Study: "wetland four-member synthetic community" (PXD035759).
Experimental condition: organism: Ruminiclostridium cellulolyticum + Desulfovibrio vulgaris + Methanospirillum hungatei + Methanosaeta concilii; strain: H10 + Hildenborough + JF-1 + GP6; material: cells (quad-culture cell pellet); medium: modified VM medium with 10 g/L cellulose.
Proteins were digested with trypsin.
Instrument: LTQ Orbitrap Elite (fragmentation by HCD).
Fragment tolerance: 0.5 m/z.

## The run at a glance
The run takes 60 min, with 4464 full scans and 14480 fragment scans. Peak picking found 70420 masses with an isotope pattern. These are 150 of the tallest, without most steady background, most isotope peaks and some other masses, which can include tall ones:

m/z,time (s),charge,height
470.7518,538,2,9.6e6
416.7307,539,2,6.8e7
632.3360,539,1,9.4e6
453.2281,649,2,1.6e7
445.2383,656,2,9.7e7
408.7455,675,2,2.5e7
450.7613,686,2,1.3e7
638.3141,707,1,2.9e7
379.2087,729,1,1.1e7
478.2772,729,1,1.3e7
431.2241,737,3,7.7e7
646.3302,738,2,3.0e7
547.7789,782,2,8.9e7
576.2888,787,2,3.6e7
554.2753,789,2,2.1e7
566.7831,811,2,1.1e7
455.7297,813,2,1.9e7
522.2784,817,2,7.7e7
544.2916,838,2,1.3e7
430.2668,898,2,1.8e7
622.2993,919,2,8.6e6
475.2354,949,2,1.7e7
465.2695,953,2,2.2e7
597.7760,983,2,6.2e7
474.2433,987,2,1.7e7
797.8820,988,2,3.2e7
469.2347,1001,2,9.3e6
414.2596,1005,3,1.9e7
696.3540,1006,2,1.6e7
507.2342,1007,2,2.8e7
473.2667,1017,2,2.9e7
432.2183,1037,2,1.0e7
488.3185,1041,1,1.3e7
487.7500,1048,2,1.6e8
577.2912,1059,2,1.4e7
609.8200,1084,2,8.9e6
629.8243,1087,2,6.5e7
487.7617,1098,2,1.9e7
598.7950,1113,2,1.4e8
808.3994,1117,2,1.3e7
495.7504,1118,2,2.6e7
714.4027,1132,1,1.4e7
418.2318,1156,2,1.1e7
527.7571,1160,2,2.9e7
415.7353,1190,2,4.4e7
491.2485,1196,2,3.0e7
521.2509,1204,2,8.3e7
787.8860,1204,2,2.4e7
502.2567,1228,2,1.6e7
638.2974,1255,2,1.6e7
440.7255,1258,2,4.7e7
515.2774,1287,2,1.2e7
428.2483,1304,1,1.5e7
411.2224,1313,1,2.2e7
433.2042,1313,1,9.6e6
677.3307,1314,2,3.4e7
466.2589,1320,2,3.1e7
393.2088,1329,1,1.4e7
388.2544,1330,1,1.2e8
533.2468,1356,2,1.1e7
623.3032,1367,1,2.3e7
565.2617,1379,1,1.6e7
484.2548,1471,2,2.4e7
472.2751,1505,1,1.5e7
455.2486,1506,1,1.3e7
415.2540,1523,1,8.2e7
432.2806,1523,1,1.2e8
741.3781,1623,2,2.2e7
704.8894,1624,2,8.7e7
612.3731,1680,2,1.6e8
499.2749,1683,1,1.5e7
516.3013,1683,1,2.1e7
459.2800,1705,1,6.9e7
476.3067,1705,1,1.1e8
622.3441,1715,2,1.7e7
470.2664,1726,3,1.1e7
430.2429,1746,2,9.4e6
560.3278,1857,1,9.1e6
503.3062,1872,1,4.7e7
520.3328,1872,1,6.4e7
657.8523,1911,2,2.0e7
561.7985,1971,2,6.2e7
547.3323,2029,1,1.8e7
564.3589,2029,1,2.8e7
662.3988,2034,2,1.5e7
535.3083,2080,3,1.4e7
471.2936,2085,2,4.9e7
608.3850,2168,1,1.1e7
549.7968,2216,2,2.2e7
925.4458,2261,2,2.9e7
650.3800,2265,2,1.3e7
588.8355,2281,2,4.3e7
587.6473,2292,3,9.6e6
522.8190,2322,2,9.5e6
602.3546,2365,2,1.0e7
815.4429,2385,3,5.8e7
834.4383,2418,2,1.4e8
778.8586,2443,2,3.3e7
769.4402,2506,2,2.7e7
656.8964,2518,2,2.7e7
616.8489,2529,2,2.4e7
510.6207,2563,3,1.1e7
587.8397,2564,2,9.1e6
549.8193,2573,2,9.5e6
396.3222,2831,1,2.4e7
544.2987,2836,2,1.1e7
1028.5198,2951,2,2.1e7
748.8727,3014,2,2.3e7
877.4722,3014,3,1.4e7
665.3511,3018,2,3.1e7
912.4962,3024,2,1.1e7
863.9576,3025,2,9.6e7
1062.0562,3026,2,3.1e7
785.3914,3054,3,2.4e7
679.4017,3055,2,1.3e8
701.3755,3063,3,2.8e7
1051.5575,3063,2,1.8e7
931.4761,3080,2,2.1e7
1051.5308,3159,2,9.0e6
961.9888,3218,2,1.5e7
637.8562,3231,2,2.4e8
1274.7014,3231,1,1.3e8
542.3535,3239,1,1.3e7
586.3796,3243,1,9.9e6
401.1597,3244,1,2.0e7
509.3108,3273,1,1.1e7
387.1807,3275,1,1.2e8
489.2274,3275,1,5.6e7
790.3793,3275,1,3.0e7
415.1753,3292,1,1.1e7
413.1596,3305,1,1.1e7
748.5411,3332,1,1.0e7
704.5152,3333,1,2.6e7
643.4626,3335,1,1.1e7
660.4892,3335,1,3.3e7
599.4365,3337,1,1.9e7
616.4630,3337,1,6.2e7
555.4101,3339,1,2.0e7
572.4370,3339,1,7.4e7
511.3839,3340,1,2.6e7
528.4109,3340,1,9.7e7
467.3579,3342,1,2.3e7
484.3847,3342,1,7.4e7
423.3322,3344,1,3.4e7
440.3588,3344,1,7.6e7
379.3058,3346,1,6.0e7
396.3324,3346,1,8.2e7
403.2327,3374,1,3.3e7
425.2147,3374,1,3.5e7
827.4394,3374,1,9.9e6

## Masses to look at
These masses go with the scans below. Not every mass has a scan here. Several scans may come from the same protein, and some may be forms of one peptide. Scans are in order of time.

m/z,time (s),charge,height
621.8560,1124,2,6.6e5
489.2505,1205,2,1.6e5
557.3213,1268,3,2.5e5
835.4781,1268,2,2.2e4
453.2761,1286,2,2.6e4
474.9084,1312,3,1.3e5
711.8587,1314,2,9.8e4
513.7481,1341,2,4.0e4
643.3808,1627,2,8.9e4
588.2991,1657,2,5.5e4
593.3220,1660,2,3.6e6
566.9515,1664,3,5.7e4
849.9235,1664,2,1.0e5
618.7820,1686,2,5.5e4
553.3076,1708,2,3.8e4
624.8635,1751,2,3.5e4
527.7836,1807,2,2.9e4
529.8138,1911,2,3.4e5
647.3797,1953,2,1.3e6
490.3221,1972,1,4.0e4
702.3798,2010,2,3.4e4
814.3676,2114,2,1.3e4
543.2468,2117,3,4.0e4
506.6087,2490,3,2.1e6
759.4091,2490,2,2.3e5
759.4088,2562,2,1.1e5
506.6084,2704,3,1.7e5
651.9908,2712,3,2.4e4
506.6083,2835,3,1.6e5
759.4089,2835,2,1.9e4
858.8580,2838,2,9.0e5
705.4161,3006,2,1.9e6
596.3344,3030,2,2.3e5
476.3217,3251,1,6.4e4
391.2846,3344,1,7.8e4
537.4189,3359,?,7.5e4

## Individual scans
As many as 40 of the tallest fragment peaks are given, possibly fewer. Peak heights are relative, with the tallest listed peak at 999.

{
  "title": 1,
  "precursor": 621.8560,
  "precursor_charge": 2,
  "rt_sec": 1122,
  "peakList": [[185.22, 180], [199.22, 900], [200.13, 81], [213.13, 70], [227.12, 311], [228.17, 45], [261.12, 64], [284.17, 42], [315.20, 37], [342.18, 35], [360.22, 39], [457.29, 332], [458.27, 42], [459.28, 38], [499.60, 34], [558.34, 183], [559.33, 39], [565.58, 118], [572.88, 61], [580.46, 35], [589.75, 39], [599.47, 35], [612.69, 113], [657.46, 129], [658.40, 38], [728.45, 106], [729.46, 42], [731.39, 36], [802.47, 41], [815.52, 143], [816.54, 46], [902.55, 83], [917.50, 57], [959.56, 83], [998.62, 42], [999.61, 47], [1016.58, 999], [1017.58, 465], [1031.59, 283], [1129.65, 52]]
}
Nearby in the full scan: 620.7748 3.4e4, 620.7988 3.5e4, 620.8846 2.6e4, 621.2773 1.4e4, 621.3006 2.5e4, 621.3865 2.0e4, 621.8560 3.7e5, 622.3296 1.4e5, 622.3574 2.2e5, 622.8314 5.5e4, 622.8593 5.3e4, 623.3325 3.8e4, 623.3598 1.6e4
Likeliest peptide: IIGGSSAVTPVGGK (prob. 99%)
Source protein: Riboflavin biosynthesis protein RibD (Ccel_2006, B8I3L0)
Ions assigned: a(2) = 199.22; b(2) = 227.12; y(3) = 261.12; b(3) = 284.17; y(4)-H2O = 342.18; y(4) = 360.22; y(5) = 457.29; y(5) M+1 = 458.27; y(6) = 558.34; y(6) M+1 = 559.33; y(13)^2+ = 565.58; parent-H2O^2+ = 612.69; y(7) = 657.46; y(7) M+1 = 658.40; y(8) = 728.45; y(8) M+1 = 729.46; y(9) = 815.52; y(9) M+1 = 816.54; y(10) = 902.55; y(11) = 959.56; y(12)-H2O = 998.62; y(12)-NH3 = 999.61; y(12) = 1016.58; y(12) M+1 = 1017.58; y(13) = 1129.65

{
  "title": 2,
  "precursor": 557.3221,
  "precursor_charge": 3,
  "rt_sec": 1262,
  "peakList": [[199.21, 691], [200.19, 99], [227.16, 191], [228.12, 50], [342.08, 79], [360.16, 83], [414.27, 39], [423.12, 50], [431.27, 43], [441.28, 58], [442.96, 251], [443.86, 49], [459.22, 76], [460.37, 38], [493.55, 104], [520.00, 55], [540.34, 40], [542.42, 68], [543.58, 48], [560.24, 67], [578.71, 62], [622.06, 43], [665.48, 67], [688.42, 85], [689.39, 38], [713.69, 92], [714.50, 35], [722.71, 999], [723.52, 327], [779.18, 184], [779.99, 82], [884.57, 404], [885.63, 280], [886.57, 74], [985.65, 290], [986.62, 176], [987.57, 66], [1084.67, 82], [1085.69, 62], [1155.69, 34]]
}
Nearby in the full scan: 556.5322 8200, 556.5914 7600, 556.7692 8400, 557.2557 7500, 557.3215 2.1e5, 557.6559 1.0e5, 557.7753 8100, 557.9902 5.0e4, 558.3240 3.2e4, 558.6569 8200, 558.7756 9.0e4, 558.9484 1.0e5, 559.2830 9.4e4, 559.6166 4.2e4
Against scan 1, the neutral mass is about 427.25 Da heavier. The peaks in common include that scan's b(2). Shifted by that mass: scan 1's y(3) to 688.42 (y(7) here), y(5) to 884.57 (y(9) here), y(6) to 985.65 (y(10) here), y(7) to 1084.67 (y(11) here), y(8) to 1155.69 (y(12) here).
Likeliest peptide: IIGGSSAVTPVGGKGIEK (prob. 99%)
Source protein: Riboflavin biosynthesis protein RibD (Ccel_2006, B8I3L0)
Ions assigned: a(2) = 199.21; b(2) = 227.16; y(9)^2+ = 442.96; y(10)^2+ = 493.55; y(13)^2+ = 622.06; y(14)^2+ = 665.48; y(7) = 688.42; y(7) M+1 = 689.39; y(16)-H2O^2+ = 713.69; y(16)^2+ = 722.71; y(17)^2+ = 779.18; y(9) = 884.57; y(9) M+1 = 885.63; y(10) = 985.65; y(10) M+1 = 986.62; y(11) = 1084.67; y(11) M+1 = 1085.69; y(12) = 1155.69

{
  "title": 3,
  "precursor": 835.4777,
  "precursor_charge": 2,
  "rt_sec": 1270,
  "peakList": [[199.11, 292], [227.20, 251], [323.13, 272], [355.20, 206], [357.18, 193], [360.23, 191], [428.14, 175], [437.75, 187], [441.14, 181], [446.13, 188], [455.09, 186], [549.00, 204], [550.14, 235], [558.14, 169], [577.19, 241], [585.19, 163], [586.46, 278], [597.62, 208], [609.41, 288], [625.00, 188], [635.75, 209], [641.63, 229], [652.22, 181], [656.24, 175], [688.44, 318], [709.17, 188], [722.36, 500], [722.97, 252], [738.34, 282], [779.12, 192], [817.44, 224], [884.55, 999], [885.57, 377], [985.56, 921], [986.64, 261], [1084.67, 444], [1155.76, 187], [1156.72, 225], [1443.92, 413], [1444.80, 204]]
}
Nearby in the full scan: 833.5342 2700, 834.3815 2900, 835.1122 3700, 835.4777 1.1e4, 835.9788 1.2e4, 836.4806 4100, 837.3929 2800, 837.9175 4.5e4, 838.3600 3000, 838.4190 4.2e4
Same neutral mass as scan 2, in a different charge state and at about the same time. The peaks in common include scan 2's b(2), y(7), y(9), y(10), y(11), y(12), y(16)^2+ and y(17)^2+.
Likeliest peptide: IIGGSSAVTPVGGKGIEK (prob. 99%)
Source protein: Riboflavin biosynthesis protein RibD (Ccel_2006, B8I3L0)
Ions assigned: a(2) = 199.11; b(2) = 227.20; b(4)-H2O = 323.13; b(5) = 428.14; b(7) = 586.46; b(15)^2+ = 641.63; y(7) = 688.44; y(16)^2+ = 722.36; y(17)^2+ = 779.12; y(9) = 884.55; y(9) M+1 = 885.57; y(10) = 985.56; y(10) M+1 = 986.64; y(11) = 1084.67; y(12) = 1155.76; y(16) = 1443.92; y(16) M+1 = 1444.80

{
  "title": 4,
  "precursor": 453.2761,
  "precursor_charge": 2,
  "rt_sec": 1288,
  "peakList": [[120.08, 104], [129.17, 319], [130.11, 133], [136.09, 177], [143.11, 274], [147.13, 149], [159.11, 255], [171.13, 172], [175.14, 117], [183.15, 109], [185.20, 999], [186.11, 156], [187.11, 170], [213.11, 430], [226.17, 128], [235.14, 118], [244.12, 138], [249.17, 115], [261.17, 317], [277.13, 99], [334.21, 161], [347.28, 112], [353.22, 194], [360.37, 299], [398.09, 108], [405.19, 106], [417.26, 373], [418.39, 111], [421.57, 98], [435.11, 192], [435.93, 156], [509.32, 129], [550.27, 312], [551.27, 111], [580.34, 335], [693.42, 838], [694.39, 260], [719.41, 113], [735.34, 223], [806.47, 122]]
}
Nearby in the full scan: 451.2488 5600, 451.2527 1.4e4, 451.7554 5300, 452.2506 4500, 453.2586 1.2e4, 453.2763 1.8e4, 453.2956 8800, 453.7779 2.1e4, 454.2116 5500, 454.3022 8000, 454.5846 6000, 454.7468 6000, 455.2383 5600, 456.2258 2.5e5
Likeliest peptide: VILYGVNK (prob. 99%)
Source protein: cellulase (Ccel_0379, B8I5U7)
Ions assigned: y(1)-H2O = 129.17; imm Y = 136.09; y(1) = 147.13; a(2) = 185.20; b(2) = 213.11; y(2)-NH3 = 244.12; y(2) = 261.17; y(6)^2+ = 347.28; y(3) = 360.37; y(4) = 417.26; y(4) M+1 = 418.39; y(5) = 580.34; y(6) = 693.42; y(6) M+1 = 694.39; y(7) = 806.47

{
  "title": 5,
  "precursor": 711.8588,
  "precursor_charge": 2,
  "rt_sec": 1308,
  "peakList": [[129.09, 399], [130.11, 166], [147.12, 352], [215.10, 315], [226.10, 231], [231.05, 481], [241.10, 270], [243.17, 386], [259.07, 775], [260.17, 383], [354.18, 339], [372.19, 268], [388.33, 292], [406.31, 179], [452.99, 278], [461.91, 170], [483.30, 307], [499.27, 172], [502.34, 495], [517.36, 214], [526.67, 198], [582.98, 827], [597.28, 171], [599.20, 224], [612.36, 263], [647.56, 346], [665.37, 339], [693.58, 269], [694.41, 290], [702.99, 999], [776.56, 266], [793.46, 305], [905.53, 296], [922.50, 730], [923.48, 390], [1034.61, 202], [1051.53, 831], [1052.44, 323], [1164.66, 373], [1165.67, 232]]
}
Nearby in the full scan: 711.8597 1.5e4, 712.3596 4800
Likeliest peptide: EELEEQYNKLK (prob. 99%)
Source protein: ATP-grasp domain-containing protein (Ccel_3257, B8I0Z0)
Ions assigned: y(1)-H2O = 129.09; y(1) = 147.12; a(2) = 231.05; b(2)-H2O = 241.10; b(2) = 259.07; b(3)-H2O = 354.18; b(3) = 372.19; y(3) = 388.33; y(7)-H2O^2+ = 452.99; y(7)^2+ = 461.91; b(4)-H2O = 483.30; y(4) = 502.34; y(8)-H2O^2+ = 517.36; y(8)^2+ = 526.67; y(9)^2+ = 582.98; b(5)-H2O = 612.36; y(10)^2+ = 647.56; y(5) = 665.37; parent-H2O^2+ = 702.99; y(6) = 793.46; y(7)-NH3 = 905.53; y(7) = 922.50; y(7) M+1 = 923.48; y(8)-NH3 = 1034.61; y(8) = 1051.53; y(8) M+1 = 1052.44; y(9) = 1164.66; y(9) M+1 = 1165.67

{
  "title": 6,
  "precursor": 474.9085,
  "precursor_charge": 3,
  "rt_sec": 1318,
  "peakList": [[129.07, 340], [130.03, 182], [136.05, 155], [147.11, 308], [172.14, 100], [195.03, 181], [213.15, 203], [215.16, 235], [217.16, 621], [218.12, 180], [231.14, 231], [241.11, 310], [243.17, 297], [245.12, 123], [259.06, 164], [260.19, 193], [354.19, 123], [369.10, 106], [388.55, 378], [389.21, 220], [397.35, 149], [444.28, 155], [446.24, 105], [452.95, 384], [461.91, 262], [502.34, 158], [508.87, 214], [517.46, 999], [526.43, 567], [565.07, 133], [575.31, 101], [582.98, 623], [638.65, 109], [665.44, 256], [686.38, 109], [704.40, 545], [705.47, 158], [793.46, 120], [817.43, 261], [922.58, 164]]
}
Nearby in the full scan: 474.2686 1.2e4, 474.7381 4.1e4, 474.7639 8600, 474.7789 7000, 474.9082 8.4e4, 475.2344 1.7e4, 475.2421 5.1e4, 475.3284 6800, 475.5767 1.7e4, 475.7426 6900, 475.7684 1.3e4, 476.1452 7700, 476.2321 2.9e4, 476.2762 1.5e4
The same neutral mass as scan 5, in a different charge state and at about the same time. Shared peaks include scan 5's y(1), y(4), y(5), y(6), y(7), y(7)^2+, y(8)^2+ and y(9)^2+.
Likeliest peptide: EELEEQYNKLK (prob. 99%)
Source protein: ATP-grasp domain-containing protein (Ccel_3257, B8I0Z0)
Ions assigned: y(1)-H2O = 129.07; imm Y = 136.05; y(1) = 147.11; a(2) = 231.14; b(2)-H2O = 241.11; y(2)-NH3 = 243.17; b(2) = 259.06; y(2) = 260.19; b(3)-H2O = 354.19; y(6)^2+ = 397.35; y(7)^2+ = 461.91; y(4) = 502.34; y(8)^2+ = 526.43; y(9)^2+ = 582.98; y(5) = 665.44; y(6) = 793.46; y(7) = 922.58

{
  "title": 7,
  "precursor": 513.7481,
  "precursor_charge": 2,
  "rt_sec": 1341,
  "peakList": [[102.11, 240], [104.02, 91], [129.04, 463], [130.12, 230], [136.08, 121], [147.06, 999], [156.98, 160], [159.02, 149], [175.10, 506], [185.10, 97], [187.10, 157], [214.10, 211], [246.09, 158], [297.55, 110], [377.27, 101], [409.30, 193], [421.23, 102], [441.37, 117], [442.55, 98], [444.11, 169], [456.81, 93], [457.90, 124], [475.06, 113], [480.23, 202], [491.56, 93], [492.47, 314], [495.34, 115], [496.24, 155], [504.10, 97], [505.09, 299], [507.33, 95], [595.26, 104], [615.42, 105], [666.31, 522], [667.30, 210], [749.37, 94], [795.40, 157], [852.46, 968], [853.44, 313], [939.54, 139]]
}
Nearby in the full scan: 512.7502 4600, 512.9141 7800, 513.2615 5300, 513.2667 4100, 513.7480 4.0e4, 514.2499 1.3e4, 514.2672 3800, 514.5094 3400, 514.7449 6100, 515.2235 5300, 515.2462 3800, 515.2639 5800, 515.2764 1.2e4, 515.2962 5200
Likeliest peptide: SSGEWAYVK (prob. 99%)
Source protein: SH3 type 3 domain protein (Ccel_0830, B8I8H4)
Ions assigned: y(1)-H2O = 129.04; imm Y = 136.08; y(1) or a(2) = 147.06; b(2)-H2O = 156.98; imm W = 159.02; b(2) = 175.10; b(3)-H2O = 214.10; y(2) = 246.09; y(3) = 409.30; y(4) = 480.23; y(5) = 666.31; y(5) M+1 = 667.30; y(6) = 795.40; y(7) = 852.46; y(7) M+1 = 853.44; y(8) = 939.54

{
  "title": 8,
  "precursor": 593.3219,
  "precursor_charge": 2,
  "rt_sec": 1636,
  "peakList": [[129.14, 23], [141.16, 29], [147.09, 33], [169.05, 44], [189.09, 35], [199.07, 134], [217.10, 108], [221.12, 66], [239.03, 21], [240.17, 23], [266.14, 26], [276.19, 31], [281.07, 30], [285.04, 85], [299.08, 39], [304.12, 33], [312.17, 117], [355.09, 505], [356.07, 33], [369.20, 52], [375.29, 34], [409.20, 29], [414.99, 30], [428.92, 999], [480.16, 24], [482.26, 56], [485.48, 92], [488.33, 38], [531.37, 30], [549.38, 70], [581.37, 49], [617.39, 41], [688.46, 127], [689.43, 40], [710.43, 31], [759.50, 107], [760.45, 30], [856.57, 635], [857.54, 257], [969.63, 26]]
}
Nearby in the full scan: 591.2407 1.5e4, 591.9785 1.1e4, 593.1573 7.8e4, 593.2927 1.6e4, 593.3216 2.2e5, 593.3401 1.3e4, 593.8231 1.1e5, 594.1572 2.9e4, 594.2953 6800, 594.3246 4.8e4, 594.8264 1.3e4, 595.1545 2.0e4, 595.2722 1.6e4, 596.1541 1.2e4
Likeliest peptide: ESLPAAEIVEK (prob. 99%)
Source protein: Cell envelope-related transcriptional attenuator (Ccel_0666, B8I7C2)
Ions assigned: y(1)-H2O = 129.14; y(1) = 147.09; a(2) = 189.09; b(2)-H2O = 199.07; b(2) = 217.10; y(2) = 276.19; b(3)-H2O = 312.17; y(3) = 375.29; b(4)-H2O = 409.20; y(8)^2+ = 428.92; y(9)^2+ = 485.48; y(4) = 488.33; y(5) = 617.39; y(6) = 688.46; y(6) M+1 = 689.43; y(7) = 759.50; y(7) M+1 = 760.45; y(8) = 856.57; y(8) M+1 = 857.54; y(9) = 969.63

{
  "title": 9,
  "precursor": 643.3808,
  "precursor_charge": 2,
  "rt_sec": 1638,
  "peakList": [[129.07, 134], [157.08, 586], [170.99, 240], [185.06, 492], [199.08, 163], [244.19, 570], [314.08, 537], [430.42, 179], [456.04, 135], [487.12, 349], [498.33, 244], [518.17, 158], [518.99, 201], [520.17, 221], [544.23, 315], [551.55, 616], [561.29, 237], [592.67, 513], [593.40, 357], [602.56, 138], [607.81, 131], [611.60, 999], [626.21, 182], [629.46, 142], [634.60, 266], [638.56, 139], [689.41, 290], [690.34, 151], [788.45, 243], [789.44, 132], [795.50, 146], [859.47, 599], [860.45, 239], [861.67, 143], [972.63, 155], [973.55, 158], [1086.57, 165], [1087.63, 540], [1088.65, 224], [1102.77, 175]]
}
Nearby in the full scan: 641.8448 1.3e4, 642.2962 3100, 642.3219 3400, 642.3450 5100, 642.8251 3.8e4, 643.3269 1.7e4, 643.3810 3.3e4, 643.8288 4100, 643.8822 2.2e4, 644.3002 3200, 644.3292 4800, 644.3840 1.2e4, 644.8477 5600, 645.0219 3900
Likeliest peptide: AIELAVKGM[Oxidation]LPK (prob. 99%)
Source protein: Large ribosomal subunit protein uL13 (rplM, B8I815)
Ions assigned: y(1)-H2O = 129.07; a(2) = 157.08; b(2) = 185.06; y(2) = 244.19; b(3) = 314.08; y(8)^2+ = 430.42; y(9)^2+ = 487.12; b(5) = 498.33; y(5)-NH3 = 544.23; y(10)^2+ = 551.55; y(5) = 561.29; y(11)^2+ = 607.81; parent-H2O^2+ = 634.60; y(6) = 689.41; y(6) M+1 = 690.34; y(7) = 788.45; y(7) M+1 = 789.44; y(8) = 859.47; y(8) M+1 = 860.45; y(9) = 972.63

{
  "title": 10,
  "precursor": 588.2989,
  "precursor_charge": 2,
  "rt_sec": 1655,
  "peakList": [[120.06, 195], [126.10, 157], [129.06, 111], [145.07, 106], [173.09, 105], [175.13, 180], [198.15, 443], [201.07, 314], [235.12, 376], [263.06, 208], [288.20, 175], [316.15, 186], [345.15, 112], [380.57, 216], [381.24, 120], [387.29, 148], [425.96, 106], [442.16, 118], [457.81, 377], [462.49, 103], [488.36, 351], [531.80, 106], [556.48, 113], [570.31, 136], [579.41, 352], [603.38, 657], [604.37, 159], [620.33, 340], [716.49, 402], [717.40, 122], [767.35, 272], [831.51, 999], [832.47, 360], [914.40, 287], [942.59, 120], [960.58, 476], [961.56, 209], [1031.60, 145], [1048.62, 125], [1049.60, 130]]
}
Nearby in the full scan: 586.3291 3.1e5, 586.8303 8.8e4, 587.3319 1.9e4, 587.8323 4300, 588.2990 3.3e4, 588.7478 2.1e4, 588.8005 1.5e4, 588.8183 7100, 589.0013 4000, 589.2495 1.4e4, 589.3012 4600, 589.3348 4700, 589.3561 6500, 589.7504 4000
Likeliest peptide: GSAEDLDTVIR (prob. 99%)
Source protein: cellulase (Ccel_0379, B8I5U7)
Ions assigned: b(2) = 145.07; y(1) = 175.13; b(3)-H2O = 198.15; y(2) = 288.20; b(4) = 345.15; y(3) = 387.29; b(5)-H2O = 442.16; y(4) = 488.36; parent-H2O^2+ = 579.41; y(5) = 603.38; y(5) M+1 = 604.37; y(6) = 716.49; y(6) M+1 = 717.40; y(7) = 831.51; y(7) M+1 = 832.47; y(8)-H2O = 942.59; y(8) = 960.58; y(8) M+1 = 961.56; y(9) = 1031.60

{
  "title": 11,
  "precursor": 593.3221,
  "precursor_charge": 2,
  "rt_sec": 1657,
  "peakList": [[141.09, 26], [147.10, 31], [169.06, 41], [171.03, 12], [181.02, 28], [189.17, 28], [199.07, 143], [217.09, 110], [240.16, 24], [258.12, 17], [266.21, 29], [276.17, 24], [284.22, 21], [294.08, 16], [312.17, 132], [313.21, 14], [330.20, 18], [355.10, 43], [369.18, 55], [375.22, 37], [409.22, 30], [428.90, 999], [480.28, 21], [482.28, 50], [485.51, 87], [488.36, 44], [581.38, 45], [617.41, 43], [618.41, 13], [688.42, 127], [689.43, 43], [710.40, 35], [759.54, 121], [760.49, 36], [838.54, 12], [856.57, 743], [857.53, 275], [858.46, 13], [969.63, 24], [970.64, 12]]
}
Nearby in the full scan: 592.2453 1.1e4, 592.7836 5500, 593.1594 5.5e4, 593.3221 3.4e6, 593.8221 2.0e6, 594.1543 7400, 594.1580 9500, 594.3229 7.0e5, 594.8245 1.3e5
The same precursor as scan 8 and at about the same time. Shared peaks include that scan's y(4), y(5), y(6), y(7), y(8), y(8)^2+, y(9) and y(9)^2+.
Likeliest peptide: ESLPAAEIVEK (prob. 99%)
Source protein: Cell envelope-related transcriptional attenuator (Ccel_0666, B8I7C2)
Ions assigned: y(1) = 147.10; a(2) = 189.17; b(2)-H2O = 199.07; b(2) = 217.09; y(2) = 276.17; b(3)-H2O = 312.17; b(3) = 330.20; y(3) = 375.22; b(4)-H2O = 409.22; y(8)^2+ = 428.90; b(5)-H2O = 480.28; y(9)^2+ = 485.51; y(4) = 488.36; y(5) = 617.41; y(5) M+1 = 618.41; y(6) = 688.42; y(6) M+1 = 689.43; y(7) = 759.54; y(7) M+1 = 760.49; y(8)-H2O = 838.54; y(8) = 856.57; y(8) M+1 = 857.53; y(9) = 969.63; y(9) M+1 = 970.64

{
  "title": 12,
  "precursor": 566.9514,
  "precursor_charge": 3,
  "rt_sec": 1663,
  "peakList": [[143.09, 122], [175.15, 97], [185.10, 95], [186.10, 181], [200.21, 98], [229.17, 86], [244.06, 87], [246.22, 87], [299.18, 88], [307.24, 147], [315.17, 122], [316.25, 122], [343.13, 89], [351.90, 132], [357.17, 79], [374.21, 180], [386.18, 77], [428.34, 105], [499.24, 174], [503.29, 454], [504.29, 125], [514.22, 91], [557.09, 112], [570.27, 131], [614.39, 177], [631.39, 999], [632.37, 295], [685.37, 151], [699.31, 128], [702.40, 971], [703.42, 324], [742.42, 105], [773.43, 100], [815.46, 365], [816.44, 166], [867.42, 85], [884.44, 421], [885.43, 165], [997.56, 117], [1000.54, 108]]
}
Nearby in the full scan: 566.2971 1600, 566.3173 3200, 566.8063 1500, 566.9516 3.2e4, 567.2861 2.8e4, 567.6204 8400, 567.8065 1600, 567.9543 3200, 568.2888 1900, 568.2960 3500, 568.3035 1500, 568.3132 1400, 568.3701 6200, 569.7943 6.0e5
Likeliest peptide: AALDQAEGQLAQEQAR (prob. 99%)
Source protein: Efflux transporter, RND family, MFP subunit (DVU_0060, Q72G03, Nitratidesulfovibrio vulgaris)
Ions assigned: b(2) = 143.09; y(1) = 175.15; y(2)-NH3 = 229.17; y(2) = 246.22; y(6)^2+ = 351.90; y(3)-NH3 = 357.17; y(3) = 374.21; b(5) = 499.24; y(4) = 503.29; y(4) M+1 = 504.29; b(6) = 570.27; y(5)-NH3 = 614.39; y(5) = 631.39; y(5) M+1 = 632.37; y(6)-NH3 = 685.37; b(7) = 699.31; y(6) = 702.40; y(6) M+1 = 703.42; y(7) = 815.46; y(7) M+1 = 816.44; b(9)-NH3 = 867.42; b(9) = 884.44; b(9) M+1 = 885.43; b(10) = 997.56; y(9) = 1000.54

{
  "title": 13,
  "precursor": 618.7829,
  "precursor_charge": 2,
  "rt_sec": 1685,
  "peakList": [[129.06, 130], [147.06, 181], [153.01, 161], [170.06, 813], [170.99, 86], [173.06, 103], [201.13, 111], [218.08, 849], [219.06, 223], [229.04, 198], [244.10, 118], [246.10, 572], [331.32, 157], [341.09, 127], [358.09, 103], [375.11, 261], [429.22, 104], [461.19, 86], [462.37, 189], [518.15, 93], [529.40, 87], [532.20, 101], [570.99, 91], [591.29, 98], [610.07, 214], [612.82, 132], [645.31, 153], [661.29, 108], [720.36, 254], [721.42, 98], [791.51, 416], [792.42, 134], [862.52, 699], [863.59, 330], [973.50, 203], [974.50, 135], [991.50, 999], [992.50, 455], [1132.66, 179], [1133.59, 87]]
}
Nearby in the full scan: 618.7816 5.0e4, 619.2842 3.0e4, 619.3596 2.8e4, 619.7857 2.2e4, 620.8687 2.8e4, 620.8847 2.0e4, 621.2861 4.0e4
Likeliest peptide: NMEAAEEMIAK (prob. 99%)
Source protein: Protein Tlp homolog (tlp, B8I663)
Ions assigned: y(1)-H2O = 129.06; y(1) = 147.06; y(2)-NH3 = 201.13; y(2) or a(2) = 218.08; b(2)-NH3 = 229.04; b(2) = 246.10; y(3) = 331.32; b(3)-NH3 = 358.09; b(3) = 375.11; b(4)-NH3 = 429.22; y(4) = 462.37; y(5) = 591.29; parent-H2O^2+ = 610.07; y(6) = 720.36; y(6) M+1 = 721.42; y(7) = 791.51; y(7) M+1 = 792.42; y(8) = 862.52; y(8) M+1 = 863.59; y(9)-H2O = 973.50; y(9)-H2O M+1 = 974.50; y(9) = 991.50; y(9) M+1 = 992.50

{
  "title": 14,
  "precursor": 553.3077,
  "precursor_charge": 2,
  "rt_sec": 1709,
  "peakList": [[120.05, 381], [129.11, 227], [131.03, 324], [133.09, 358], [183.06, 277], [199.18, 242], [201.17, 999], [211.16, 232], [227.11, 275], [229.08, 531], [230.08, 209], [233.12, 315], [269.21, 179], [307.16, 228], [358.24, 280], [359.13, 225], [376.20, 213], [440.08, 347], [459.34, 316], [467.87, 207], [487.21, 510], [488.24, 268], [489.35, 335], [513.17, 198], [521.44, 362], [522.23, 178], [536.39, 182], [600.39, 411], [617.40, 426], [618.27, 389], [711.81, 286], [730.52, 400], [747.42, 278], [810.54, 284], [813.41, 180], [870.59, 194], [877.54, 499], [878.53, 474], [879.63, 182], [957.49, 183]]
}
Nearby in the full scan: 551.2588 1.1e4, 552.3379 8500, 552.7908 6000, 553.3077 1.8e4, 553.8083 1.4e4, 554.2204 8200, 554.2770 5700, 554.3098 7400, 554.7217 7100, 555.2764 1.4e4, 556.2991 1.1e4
Likeliest peptide: no confident match

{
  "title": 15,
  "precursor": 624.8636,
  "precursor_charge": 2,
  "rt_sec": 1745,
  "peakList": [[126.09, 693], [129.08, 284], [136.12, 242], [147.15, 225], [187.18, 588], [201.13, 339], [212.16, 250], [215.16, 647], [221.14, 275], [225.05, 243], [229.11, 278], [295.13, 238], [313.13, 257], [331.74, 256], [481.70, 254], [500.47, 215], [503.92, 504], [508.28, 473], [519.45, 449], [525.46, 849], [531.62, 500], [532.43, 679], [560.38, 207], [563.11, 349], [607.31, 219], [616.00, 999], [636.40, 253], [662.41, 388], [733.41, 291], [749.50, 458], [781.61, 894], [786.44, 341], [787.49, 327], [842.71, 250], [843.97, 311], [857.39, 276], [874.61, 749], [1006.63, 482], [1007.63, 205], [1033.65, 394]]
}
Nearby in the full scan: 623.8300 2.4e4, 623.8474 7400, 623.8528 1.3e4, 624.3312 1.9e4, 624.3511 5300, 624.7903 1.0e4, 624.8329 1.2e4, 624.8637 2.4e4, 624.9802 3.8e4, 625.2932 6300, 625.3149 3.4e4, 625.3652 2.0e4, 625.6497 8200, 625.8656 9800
Likeliest peptide: EIGSLIKPYTK (prob. 95%)
Source protein: Iron-containing alcohol dehydrogenase (Ccel_3337, B8I1J1)
Ions assigned: y(1)-H2O = 129.08; imm Y = 136.12; y(1) = 147.15; a(2) = 215.16; b(2)-H2O = 225.05; b(5) = 500.47; y(9)^2+ = 503.92; y(4) = 508.28; y(10)^2+ = 560.38; parent-H2O^2+ = 616.00; y(5) = 636.40; y(6) = 749.50; y(9) = 1006.63; y(9) M+1 = 1007.63

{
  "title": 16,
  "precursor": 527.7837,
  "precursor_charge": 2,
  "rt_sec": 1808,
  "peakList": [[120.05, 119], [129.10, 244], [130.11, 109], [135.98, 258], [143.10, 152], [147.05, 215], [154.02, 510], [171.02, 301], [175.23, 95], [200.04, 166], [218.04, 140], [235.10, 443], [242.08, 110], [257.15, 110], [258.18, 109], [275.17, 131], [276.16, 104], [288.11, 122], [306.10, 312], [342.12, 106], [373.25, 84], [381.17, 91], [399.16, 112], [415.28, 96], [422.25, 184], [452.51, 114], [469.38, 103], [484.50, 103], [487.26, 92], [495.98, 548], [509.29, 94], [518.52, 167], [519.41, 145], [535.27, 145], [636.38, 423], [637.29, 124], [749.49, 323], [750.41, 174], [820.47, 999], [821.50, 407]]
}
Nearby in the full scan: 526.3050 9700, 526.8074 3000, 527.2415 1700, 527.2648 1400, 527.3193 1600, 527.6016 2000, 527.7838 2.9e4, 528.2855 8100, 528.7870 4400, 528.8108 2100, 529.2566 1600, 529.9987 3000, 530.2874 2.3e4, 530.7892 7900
Likeliest peptide: SM[Oxidation]ALTLFQK (prob. 99%)
Source protein: Uncharacterized protein (MCON_1571, F4BU14, Methanothrix soehngenii)
Ions assigned: imm F = 120.05; y(1)-H2O = 129.10; y(1) = 147.05; b(2) = 235.10; y(2)-H2O = 257.15; y(2) = 275.17; b(3)-H2O = 288.11; b(3) = 306.10; y(3) = 422.25; y(8)^2+ = 484.50; y(4) = 535.27; y(5) = 636.38; y(5) M+1 = 637.29; y(6) = 749.49; y(6) M+1 = 750.41; y(7) = 820.47; y(7) M+1 = 821.50

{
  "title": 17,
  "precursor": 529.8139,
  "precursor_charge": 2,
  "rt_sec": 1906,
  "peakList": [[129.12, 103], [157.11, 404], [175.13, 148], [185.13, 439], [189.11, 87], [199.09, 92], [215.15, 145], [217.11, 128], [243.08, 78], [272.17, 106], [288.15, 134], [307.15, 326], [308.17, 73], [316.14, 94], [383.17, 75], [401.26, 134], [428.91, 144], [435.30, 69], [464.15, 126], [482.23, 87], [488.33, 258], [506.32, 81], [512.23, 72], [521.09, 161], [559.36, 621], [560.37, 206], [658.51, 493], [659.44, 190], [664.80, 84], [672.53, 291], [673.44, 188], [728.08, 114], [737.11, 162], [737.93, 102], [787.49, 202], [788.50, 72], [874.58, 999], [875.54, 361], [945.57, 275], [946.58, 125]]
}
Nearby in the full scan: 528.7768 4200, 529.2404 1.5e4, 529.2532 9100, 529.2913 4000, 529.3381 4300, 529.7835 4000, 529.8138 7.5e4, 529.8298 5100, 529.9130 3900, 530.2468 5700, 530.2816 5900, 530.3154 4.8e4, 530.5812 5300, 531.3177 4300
Likeliest peptide: LASEVASIIR (prob. 99%)
Source protein: Large ribosomal subunit protein uL13 (rplM, B8I815)
Ions assigned: a(2) = 157.11; y(1) = 175.13; b(2) = 185.13; b(3) = 272.17; y(2) = 288.15; b(4)-H2O = 383.17; b(4) or y(3) = 401.26; y(8)-H2O^2+ = 428.91; b(5)-H2O = 482.23; y(4) = 488.33; parent-H2O^2+ = 521.09; y(5) = 559.36; y(5) M+1 = 560.37; y(6) = 658.51; y(6) M+1 = 659.44; y(7) = 787.49; y(7) M+1 = 788.50; y(8) = 874.58; y(8) M+1 = 875.54; y(9) = 945.57; y(9) M+1 = 946.58

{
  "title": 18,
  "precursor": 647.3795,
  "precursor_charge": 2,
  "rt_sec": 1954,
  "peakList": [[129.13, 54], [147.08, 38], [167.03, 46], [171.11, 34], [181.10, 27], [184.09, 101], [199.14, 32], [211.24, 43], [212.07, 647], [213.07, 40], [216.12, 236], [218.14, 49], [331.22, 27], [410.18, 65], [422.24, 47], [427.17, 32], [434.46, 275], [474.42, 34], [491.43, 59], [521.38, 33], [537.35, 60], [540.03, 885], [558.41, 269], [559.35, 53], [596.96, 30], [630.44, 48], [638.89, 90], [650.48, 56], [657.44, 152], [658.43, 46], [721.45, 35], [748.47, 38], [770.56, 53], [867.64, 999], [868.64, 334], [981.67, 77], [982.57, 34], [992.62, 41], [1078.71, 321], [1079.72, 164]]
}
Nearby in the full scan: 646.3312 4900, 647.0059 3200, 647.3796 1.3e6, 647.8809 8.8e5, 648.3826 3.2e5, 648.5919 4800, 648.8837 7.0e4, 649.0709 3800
Likeliest peptide: TNPNPLVGAVIAK (prob. 99%)
Source protein: Riboflavin biosynthesis protein RibD (Ccel_2006, B8I3L0)
Ions assigned: y(1)-H2O = 129.13; y(1) = 147.08; b(2)-NH3 = 199.14; b(2) = 216.12; y(2) = 218.14; y(3) = 331.22; b(4)-NH3 = 410.18; b(4) = 427.17; y(9)^2+ = 434.46; y(10)^2+ = 491.43; y(11)^2+ = 540.03; y(6) = 558.41; y(6) M+1 = 559.35; y(12)^2+ = 596.96; y(7) = 657.44; y(7) M+1 = 658.43; y(8) = 770.56; y(9) = 867.64; y(9) M+1 = 868.64; y(10) = 981.67; y(10) M+1 = 982.57; y(11) = 1078.71; y(11) M+1 = 1079.72

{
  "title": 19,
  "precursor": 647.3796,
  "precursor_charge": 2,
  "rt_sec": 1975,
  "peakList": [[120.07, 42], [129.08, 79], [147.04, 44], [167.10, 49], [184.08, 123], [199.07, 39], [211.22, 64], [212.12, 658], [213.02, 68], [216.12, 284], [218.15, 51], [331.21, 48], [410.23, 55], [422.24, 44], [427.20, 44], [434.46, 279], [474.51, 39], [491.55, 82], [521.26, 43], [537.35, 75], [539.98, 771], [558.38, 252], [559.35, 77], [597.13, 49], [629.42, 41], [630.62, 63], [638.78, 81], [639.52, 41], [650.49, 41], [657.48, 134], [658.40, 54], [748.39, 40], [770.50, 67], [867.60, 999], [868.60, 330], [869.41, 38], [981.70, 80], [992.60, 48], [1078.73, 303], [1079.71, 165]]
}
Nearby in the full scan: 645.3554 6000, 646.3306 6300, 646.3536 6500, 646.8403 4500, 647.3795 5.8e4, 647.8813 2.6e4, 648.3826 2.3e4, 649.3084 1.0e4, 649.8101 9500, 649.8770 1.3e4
The same precursor as scan 18 and at about the same time. Recurring here: scan 18's y(7), y(8), y(9), y(9)^2+, y(10), y(10)^2+, y(11) and y(11)^2+.
Likeliest peptide: TNPNPLVGAVIAK (prob. 99%)
Source protein: Riboflavin biosynthesis protein RibD (Ccel_2006, B8I3L0)
Ions assigned: y(1)-H2O = 129.08; y(1) = 147.04; b(2)-NH3 = 199.07; b(2) = 216.12; y(2) = 218.15; y(3) = 331.21; b(4)-NH3 = 410.23; b(4) = 427.20; y(9)^2+ = 434.46; y(10)^2+ = 491.55; y(11)^2+ = 539.98; y(6) = 558.38; y(6) M+1 = 559.35; y(7) = 657.48; y(7) M+1 = 658.40; y(8) = 770.50; y(9) = 867.60; y(9) M+1 = 868.60; y(10) = 981.70; y(11) = 1078.73; y(11) M+1 = 1079.71

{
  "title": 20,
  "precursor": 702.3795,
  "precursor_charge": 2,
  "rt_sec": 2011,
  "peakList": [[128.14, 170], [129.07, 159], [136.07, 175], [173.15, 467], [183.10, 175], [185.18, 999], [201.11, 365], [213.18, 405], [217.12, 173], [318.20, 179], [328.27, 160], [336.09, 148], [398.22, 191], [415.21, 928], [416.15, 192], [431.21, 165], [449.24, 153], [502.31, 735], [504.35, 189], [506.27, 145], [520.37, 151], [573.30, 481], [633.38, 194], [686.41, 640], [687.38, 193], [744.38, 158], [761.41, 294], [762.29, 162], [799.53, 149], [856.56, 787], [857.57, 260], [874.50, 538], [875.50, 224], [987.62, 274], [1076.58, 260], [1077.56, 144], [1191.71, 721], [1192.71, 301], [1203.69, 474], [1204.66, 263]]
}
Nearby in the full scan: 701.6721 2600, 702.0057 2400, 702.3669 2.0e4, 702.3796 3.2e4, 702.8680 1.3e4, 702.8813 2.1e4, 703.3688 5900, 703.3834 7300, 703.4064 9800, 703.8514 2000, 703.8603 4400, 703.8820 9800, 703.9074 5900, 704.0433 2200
Likeliest peptide: IVDGYGILASPNGK (prob. 99%)
Source protein: Uncharacterized protein (Ccel_3380, B8I1N3)
Ions assigned: imm Y = 136.07; a(2) = 185.18; b(2) = 213.18; y(3) = 318.20; b(3) = 328.27; y(4)-NH3 = 398.22; y(4) = 415.21; y(4) M+1 = 416.15; y(5) = 502.31; a(5) = 520.37; y(6) = 573.30; y(7) = 686.41; y(7) M+1 = 687.38; y(8) = 799.53; y(9) = 856.56; y(9) M+1 = 857.57; y(11) = 1076.58; y(11) M+1 = 1077.56; y(12) = 1191.71; y(12) M+1 = 1192.71

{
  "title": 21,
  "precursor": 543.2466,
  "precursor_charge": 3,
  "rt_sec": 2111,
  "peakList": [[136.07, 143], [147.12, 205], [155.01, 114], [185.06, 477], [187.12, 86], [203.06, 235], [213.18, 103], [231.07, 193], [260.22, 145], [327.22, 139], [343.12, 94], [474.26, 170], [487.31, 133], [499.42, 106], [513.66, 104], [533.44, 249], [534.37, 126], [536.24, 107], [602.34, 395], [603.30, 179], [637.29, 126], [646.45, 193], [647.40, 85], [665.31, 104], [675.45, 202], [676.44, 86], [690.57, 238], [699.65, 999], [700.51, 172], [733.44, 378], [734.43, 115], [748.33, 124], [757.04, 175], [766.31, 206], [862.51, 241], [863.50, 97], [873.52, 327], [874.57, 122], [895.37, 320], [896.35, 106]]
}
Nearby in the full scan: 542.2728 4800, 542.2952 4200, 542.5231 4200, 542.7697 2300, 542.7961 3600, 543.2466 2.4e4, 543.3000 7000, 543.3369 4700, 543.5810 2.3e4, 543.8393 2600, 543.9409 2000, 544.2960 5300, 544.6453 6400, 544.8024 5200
Likeliest peptide: DDSRYEEMDNLIK (prob. 99%)
Source protein: ATP-grasp domain-containing protein (Ccel_3257, B8I0Z0)
Ions assigned: imm Y = 136.07; y(1) = 147.12; y(3)^2+ = 187.12; a(2) = 203.06; b(2) = 231.07; y(2) = 260.22; b(4) = 474.26; y(4) = 487.31; b(8)^2+ = 513.66; y(5) = 602.34; y(5) M+1 = 603.30; b(5) = 637.29; y(11)^2+ = 699.65; y(6) = 733.44; y(6) M+1 = 734.43; y(12)^2+ = 757.04; b(6) = 766.31; y(7) = 862.51; y(7) M+1 = 863.50; b(7) = 895.37; b(7) M+1 = 896.35

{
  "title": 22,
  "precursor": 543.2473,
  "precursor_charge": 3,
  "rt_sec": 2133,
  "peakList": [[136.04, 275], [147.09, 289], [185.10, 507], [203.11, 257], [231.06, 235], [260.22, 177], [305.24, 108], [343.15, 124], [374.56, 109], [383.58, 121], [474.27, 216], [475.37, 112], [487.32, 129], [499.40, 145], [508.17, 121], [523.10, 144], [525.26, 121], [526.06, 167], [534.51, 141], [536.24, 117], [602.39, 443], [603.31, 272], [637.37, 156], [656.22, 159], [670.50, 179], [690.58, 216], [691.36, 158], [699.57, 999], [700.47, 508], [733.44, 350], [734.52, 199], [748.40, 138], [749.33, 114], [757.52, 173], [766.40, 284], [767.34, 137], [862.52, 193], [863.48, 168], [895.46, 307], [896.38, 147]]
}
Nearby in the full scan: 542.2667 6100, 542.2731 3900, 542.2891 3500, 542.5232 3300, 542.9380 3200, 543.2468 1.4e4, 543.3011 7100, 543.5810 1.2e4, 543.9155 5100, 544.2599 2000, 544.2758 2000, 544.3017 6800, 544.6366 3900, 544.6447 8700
The same precursor as scan 21 and at about the same time. Shared peaks include scan 21's b(7), y(1), y(2), y(4), y(5), y(6), y(7) and y(11)^2+.
Likeliest peptide: DDSRYEEMDNLIK (prob. 99%)
Source protein: ATP-grasp domain-containing protein (Ccel_3257, B8I0Z0)
Ions assigned: imm Y = 136.04; y(1) = 147.09; a(2) = 203.11; b(2) = 231.06; y(2) = 260.22; b(6)^2+ = 383.58; b(4) = 474.27; y(4) = 487.32; y(5) = 602.39; b(5) = 637.37; y(10)^2+ = 656.22; y(11)-H2O^2+ = 690.58; y(11)^2+ = 699.57; y(6) = 733.44; y(6) M+1 = 734.52; b(6) = 766.40; b(6) M+1 = 767.34; y(7) = 862.52; b(7) = 895.46; b(7) M+1 = 896.38

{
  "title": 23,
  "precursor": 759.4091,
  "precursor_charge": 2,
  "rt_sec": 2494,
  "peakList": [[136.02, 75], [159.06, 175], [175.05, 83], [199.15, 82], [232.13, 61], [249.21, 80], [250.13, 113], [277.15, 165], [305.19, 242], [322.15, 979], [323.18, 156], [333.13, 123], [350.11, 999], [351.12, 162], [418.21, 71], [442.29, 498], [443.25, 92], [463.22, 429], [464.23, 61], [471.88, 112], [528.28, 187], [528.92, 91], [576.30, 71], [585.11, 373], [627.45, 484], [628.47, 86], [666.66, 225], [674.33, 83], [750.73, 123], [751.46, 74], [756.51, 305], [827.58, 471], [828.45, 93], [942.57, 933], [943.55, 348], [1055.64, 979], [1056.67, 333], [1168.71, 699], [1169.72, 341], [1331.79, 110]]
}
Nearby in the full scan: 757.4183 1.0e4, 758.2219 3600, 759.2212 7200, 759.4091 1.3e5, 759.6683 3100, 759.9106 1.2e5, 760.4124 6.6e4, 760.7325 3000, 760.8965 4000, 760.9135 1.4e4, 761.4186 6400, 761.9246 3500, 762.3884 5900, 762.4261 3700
Likeliest peptide: WYIIDAEGKPLGR (prob. 99%)
Source protein: Large ribosomal subunit protein uL13 (rplM, B8I815)
Ions assigned: imm Y = 136.02; y(1) = 175.05; y(2) = 232.13; a(2) = 322.15; b(2)-NH3 = 333.13; b(2) = 350.11; b(2) M+1 = 351.12; y(4) = 442.29; y(4) M+1 = 443.25; b(3) = 463.22; b(3) M+1 = 464.23; y(9)^2+ = 471.88; y(10)^2+ = 528.28; b(4) = 576.30; y(11)^2+ = 585.11; y(6) = 627.45; y(6) M+1 = 628.47; y(12)^2+ = 666.66; b(5)-NH3 = 674.33; parent-H2O^2+ = 750.73; y(7) = 756.51; y(8) = 827.58; y(8) M+1 = 828.45; y(9) = 942.57; y(9) M+1 = 943.55; y(10) = 1055.64; y(10) M+1 = 1056.67; y(11) = 1168.71; y(11) M+1 = 1169.72; y(12) = 1331.79

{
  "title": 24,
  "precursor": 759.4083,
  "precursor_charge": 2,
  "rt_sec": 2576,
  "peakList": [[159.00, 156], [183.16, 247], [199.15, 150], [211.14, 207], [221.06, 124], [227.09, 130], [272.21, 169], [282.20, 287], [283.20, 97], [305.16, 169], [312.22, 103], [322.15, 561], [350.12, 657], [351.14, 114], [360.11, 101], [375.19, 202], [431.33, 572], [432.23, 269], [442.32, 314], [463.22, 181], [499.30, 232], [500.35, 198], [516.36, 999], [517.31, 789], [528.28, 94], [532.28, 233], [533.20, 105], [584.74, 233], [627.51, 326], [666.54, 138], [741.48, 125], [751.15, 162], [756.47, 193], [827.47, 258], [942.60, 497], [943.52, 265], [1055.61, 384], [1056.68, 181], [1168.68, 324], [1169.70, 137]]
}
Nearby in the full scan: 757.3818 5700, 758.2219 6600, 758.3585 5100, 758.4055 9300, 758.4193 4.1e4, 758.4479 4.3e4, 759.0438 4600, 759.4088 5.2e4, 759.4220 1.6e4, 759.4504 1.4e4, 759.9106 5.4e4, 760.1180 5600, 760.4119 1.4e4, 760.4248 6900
Same precursor as scan 23. The peaks in common include that scan's y(6), y(7), y(8), y(9), y(10), y(10)^2+, y(11) and y(12)^2+.
Likeliest peptide: WYIIDAEGKPLGR (prob. 99%)
Source protein: Large ribosomal subunit protein uL13 (rplM, B8I815)
Ions assigned: a(2) = 322.15; b(2) = 350.12; b(2) M+1 = 351.14; y(4) = 442.32; b(3) = 463.22; y(10)^2+ = 528.28; y(6) = 627.51; y(12)^2+ = 666.54; y(7) = 756.47; y(8) = 827.47; y(9) = 942.60; y(9) M+1 = 943.52; y(10) = 1055.61; y(10) M+1 = 1056.68; y(11) = 1168.68; y(11) M+1 = 1169.70

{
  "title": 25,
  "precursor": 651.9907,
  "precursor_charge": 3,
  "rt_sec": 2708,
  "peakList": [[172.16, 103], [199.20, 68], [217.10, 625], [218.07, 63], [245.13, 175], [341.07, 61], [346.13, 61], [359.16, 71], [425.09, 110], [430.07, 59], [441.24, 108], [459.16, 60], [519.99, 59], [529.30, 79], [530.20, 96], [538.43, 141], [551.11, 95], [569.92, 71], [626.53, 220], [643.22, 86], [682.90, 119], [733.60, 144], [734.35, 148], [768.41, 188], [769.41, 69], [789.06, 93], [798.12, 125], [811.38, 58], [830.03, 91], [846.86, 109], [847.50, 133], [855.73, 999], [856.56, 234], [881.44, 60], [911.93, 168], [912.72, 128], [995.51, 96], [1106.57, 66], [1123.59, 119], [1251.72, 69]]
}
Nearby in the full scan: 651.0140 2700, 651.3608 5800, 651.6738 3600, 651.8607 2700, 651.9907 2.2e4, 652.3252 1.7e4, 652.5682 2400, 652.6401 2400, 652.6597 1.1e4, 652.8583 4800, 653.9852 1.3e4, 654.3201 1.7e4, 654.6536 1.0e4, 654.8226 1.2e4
Likeliest peptide: MIDETIKQNLDDIYSR (prob. 99%)
Source protein: Pyridoxal phosphate homeostasis protein (Ccel_0596, B8I753)
Ions assigned: a(2) = 217.10; b(2) = 245.13; y(7)^2+ = 441.24; y(4) = 538.43; y(10)^2+ = 626.53; y(11)^2+ = 682.90; y(12)^2+ = 733.60; y(6) = 768.41; y(6) M+1 = 769.41; y(13)-H2O^2+ = 789.06; y(13)^2+ = 798.12; y(14)^2+ = 855.73; y(7) = 881.44; y(15)^2+ = 911.93; y(8) = 995.51; y(9)-NH3 = 1106.57; y(9) = 1123.59; y(10) = 1251.72

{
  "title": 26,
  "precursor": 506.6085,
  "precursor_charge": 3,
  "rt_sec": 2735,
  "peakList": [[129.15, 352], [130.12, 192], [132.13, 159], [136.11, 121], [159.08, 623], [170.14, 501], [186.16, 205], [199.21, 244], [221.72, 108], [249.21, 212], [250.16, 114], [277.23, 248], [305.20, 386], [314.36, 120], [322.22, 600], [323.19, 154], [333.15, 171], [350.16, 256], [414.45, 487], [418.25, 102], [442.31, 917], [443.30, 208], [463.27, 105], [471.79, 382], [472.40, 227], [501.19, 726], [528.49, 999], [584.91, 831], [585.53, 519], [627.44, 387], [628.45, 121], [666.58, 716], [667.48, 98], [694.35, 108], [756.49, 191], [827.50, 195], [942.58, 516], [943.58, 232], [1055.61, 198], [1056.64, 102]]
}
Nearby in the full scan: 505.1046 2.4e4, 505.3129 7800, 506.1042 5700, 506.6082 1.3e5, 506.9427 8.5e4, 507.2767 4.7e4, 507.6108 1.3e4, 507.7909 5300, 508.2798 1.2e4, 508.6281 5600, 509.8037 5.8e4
Same neutral mass as scan 23, in a different charge state, but 4 min later. The peaks in common include that scan's y(7), y(8), y(9), y(9)^2+, y(10), y(10)^2+, y(11)^2+ and y(12)^2+.
Likeliest peptide: WYIIDAEGKPLGR (prob. 99%)
Source protein: Large ribosomal subunit protein uL13 (rplM, B8I815)
Ions assigned: imm Y = 136.11; imm W = 159.08; y(4)^2+ = 221.72; y(6)^2+ = 314.36; a(2) = 322.22; b(2) = 350.16; y(8)^2+ = 414.45; y(4) = 442.31; y(4) M+1 = 443.30; b(3) = 463.27; y(9)^2+ = 471.79; y(10)^2+ = 528.49; y(11)^2+ = 584.91; y(6) = 627.44; y(6) M+1 = 628.45; y(12)^2+ = 666.58; y(7) = 756.49; y(8) = 827.50; y(9) = 942.58; y(9) M+1 = 943.58; y(10) = 1055.61; y(10) M+1 = 1056.64

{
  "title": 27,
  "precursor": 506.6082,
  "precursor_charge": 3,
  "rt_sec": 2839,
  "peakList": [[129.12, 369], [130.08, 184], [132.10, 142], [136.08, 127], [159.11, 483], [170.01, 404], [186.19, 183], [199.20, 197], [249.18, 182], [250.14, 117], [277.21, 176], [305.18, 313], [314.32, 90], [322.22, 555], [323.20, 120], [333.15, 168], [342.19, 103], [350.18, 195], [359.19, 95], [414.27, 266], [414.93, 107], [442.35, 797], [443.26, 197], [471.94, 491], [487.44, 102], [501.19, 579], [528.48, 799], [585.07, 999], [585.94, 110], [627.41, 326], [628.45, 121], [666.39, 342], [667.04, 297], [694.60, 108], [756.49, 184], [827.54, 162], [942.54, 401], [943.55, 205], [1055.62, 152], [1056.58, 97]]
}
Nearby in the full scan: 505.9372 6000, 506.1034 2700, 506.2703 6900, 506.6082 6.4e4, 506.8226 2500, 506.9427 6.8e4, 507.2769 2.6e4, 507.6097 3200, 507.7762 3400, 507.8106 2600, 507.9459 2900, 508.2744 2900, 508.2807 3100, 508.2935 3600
The same neutral mass as scan 24, in a different charge state, but 4 min later. The peaks in common include scan 24's y(4), y(6), y(7), y(8), y(9), y(10), y(10)^2+ and y(12)^2+.
Likeliest peptide: WYIIDAEGKPLGR (prob. 99%)
Source protein: Large ribosomal subunit protein uL13 (rplM, B8I815)
Ions assigned: imm Y = 136.08; imm W = 159.11; y(6)^2+ = 314.32; a(2) = 322.22; b(2) = 350.18; y(8)^2+ = 414.27; y(4) = 442.35; y(4) M+1 = 443.26; y(9)^2+ = 471.94; y(10)^2+ = 528.48; y(11)^2+ = 585.07; y(6) = 627.41; y(6) M+1 = 628.45; y(12)^2+ = 666.39; y(7) = 756.49; y(8) = 827.54; y(9) = 942.54; y(9) M+1 = 943.55; y(10) = 1055.62; y(10) M+1 = 1056.58

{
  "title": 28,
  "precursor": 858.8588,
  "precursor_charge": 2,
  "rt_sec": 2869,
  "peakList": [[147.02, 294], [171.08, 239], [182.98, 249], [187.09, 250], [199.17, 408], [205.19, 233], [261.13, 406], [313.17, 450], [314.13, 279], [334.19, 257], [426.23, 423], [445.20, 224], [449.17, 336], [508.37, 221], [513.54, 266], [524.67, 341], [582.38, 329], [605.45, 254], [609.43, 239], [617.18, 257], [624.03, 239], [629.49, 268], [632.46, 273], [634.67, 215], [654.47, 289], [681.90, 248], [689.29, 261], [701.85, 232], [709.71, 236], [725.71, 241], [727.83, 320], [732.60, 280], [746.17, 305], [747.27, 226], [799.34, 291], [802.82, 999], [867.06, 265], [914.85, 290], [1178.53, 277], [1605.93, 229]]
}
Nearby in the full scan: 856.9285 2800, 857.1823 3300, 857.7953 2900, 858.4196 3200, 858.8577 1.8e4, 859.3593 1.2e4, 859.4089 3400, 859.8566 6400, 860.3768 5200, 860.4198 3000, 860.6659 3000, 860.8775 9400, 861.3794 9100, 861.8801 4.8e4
Likeliest peptide: no reliable match

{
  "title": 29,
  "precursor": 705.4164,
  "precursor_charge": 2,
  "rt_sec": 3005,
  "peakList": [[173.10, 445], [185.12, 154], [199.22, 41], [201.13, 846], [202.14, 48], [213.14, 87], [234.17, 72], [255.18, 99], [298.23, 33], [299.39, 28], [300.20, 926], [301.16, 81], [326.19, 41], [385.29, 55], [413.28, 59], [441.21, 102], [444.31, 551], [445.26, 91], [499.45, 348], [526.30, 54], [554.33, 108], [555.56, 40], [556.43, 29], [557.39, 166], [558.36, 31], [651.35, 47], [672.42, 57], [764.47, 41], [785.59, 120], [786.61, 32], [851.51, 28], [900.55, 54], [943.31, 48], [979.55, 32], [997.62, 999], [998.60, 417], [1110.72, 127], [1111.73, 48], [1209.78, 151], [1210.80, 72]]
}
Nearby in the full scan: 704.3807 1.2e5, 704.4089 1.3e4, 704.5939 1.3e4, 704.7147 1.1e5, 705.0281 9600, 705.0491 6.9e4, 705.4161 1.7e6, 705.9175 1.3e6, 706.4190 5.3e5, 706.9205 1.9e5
Likeliest peptide: TVVIPDLDLPISK (prob. 99%)
Source protein: ATP-grasp domain-containing protein (Ccel_3257, B8I0Z0)
Ions assigned: a(2) = 173.10; b(2) = 201.13; y(2) = 234.17; b(3) = 300.20; a(4) = 385.29; b(4) = 413.28; y(4) = 444.31; y(4) M+1 = 445.26; y(9)^2+ = 499.45; y(5) = 557.39; y(5) M+1 = 558.36; y(6) = 672.42; y(7) = 785.59; y(7) M+1 = 786.61; y(8) = 900.55; y(9)-H2O = 979.55; y(9) = 997.62; y(9) M+1 = 998.60; y(10) = 1110.72; y(10) M+1 = 1111.73; y(11) = 1209.78; y(11) M+1 = 1210.80

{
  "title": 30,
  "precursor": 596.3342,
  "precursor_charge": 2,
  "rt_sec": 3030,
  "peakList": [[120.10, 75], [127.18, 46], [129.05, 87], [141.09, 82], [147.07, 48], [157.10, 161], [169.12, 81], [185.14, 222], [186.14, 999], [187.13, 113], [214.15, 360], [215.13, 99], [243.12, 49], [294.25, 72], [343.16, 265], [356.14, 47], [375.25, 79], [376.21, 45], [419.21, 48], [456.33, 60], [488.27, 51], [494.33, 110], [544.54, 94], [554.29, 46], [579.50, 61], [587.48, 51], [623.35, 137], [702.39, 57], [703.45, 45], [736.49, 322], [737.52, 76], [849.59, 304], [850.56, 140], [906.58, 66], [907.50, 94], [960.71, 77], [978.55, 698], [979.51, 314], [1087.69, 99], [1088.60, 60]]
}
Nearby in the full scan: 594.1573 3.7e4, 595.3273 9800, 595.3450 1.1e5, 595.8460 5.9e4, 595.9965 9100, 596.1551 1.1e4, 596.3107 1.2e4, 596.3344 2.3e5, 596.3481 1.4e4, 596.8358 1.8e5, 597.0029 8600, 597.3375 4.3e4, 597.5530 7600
Likeliest peptide: NVEIIESLFK (prob. 99%)
Source protein: Guanylate kinase (gmk, B8I2Z8)
Ions assigned: imm F = 120.10; y(1)-H2O = 129.05; y(1) = 147.07; a(2) = 186.14; b(2) = 214.15; y(2) = 294.25; b(3) = 343.16; b(4) = 456.33; y(4) = 494.33; parent-H2O^2+ = 587.48; y(5) = 623.35; y(6) = 736.49; y(6) M+1 = 737.52; y(7) = 849.59; y(7) M+1 = 850.56; y(8)-H2O = 960.71; y(8) = 978.55; y(8) M+1 = 979.51

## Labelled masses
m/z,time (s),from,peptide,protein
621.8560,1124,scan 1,IIGGSSAVTPVGGK,Riboflavin biosynthesis protein RibD (B8I3L0)
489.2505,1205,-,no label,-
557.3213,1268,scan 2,IIGGSSAVTPVGGKGIEK,Riboflavin biosynthesis protein RibD (B8I3L0)
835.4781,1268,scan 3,IIGGSSAVTPVGGKGIEK,Riboflavin biosynthesis protein RibD (B8I3L0)
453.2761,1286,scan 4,VILYGVNK,cellulase (B8I5U7)
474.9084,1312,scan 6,EELEEQYNKLK,ATP-grasp domain-containing protein (B8I0Z0)
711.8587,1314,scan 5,EELEEQYNKLK,ATP-grasp domain-containing protein (B8I0Z0)
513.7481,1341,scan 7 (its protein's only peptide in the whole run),SSGEWAYVK,SH3 type 3 domain protein (B8I8H4) (rests on one peptide)
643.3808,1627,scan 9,AIELAVKGM[Oxidation]LPK,rplM
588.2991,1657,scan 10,GSAEDLDTVIR,cellulase (B8I5U7)
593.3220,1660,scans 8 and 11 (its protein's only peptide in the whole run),ESLPAAEIVEK,Cell envelope-related transcriptional attenuator (B8I7C2) (rests on one peptide)
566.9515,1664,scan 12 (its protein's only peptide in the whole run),AALDQAEGQLAQEQAR,"Efflux transporter, RND family, MFP subunit (Q72G03) (rests on one peptide)"
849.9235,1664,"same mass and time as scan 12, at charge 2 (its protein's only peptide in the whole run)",AALDQAEGQLAQEQAR,"Efflux transporter, RND family, MFP subunit (Q72G03) (rests on one peptide)"
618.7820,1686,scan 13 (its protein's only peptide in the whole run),NMEAAEEMIAK,tlp (rests on one peptide)
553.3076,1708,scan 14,no label,-
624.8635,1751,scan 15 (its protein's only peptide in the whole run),EIGSLIKPYTK,Iron-containing alcohol dehydrogenase (B8I1J1) (rests on one peptide)
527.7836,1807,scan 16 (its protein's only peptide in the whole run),SM[Oxidation]ALTLFQK,Uncharacterized protein (F4BU14) (rests on one peptide)
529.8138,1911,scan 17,LASEVASIIR,rplM
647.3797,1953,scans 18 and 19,TNPNPLVGAVIAK,Riboflavin biosynthesis protein RibD (B8I3L0)
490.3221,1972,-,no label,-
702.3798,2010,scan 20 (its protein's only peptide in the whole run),IVDGYGILASPNGK,Uncharacterized protein (B8I1N3) (rests on one peptide)
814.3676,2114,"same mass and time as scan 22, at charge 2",DDSRYEEMDNLIK,ATP-grasp domain-containing protein (B8I0Z0)
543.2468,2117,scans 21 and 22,DDSRYEEMDNLIK,ATP-grasp domain-containing protein (B8I0Z0)
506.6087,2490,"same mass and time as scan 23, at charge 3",WYIIDAEGKPLGR,rplM
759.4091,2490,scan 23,WYIIDAEGKPLGR,rplM
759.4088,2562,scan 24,WYIIDAEGKPLGR,rplM
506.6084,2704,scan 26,WYIIDAEGKPLGR,rplM
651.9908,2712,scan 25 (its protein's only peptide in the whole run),MIDETIKQNLDDIYSR,Pyridoxal phosphate homeostasis protein (B8I753) (rests on one peptide)
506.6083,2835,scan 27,WYIIDAEGKPLGR,rplM
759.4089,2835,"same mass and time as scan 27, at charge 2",WYIIDAEGKPLGR,rplM
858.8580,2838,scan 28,no label,-
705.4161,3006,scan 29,TVVIPDLDLPISK,ATP-grasp domain-containing protein (B8I0Z0)
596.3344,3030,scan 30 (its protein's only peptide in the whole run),NVEIIESLFK,gmk (rests on one peptide)
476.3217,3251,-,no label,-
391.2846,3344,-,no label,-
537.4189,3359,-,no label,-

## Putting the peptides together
- Scans 1, 2, 3, 18 and 19: 3 peptides of Riboflavin biosynthesis protein RibD (Ccel_2006, B8I3L0). These scans cover residues 22-34 and 322-339 of its 367 residues.
- Scans 4 and 10: 2 peptides of cellulase (Ccel_0379, B8I5U7). These scans cover residues 47-54 and 86-96 of its 732 residues.
- Scans 5, 6, 21, 22 and 29: 3 peptides of ATP-grasp domain-containing protein (Ccel_3257, B8I0Z0). These scans cover residues 83-95, 176-186 and 422-434 of its 437 residues.
- Scans 9, 17, 23, 24, 26 and 27: 3 peptides of Large ribosomal subunit protein uL13 (rplM, B8I815). These scans cover residues 15-37 and 100-111 of its 144 residues.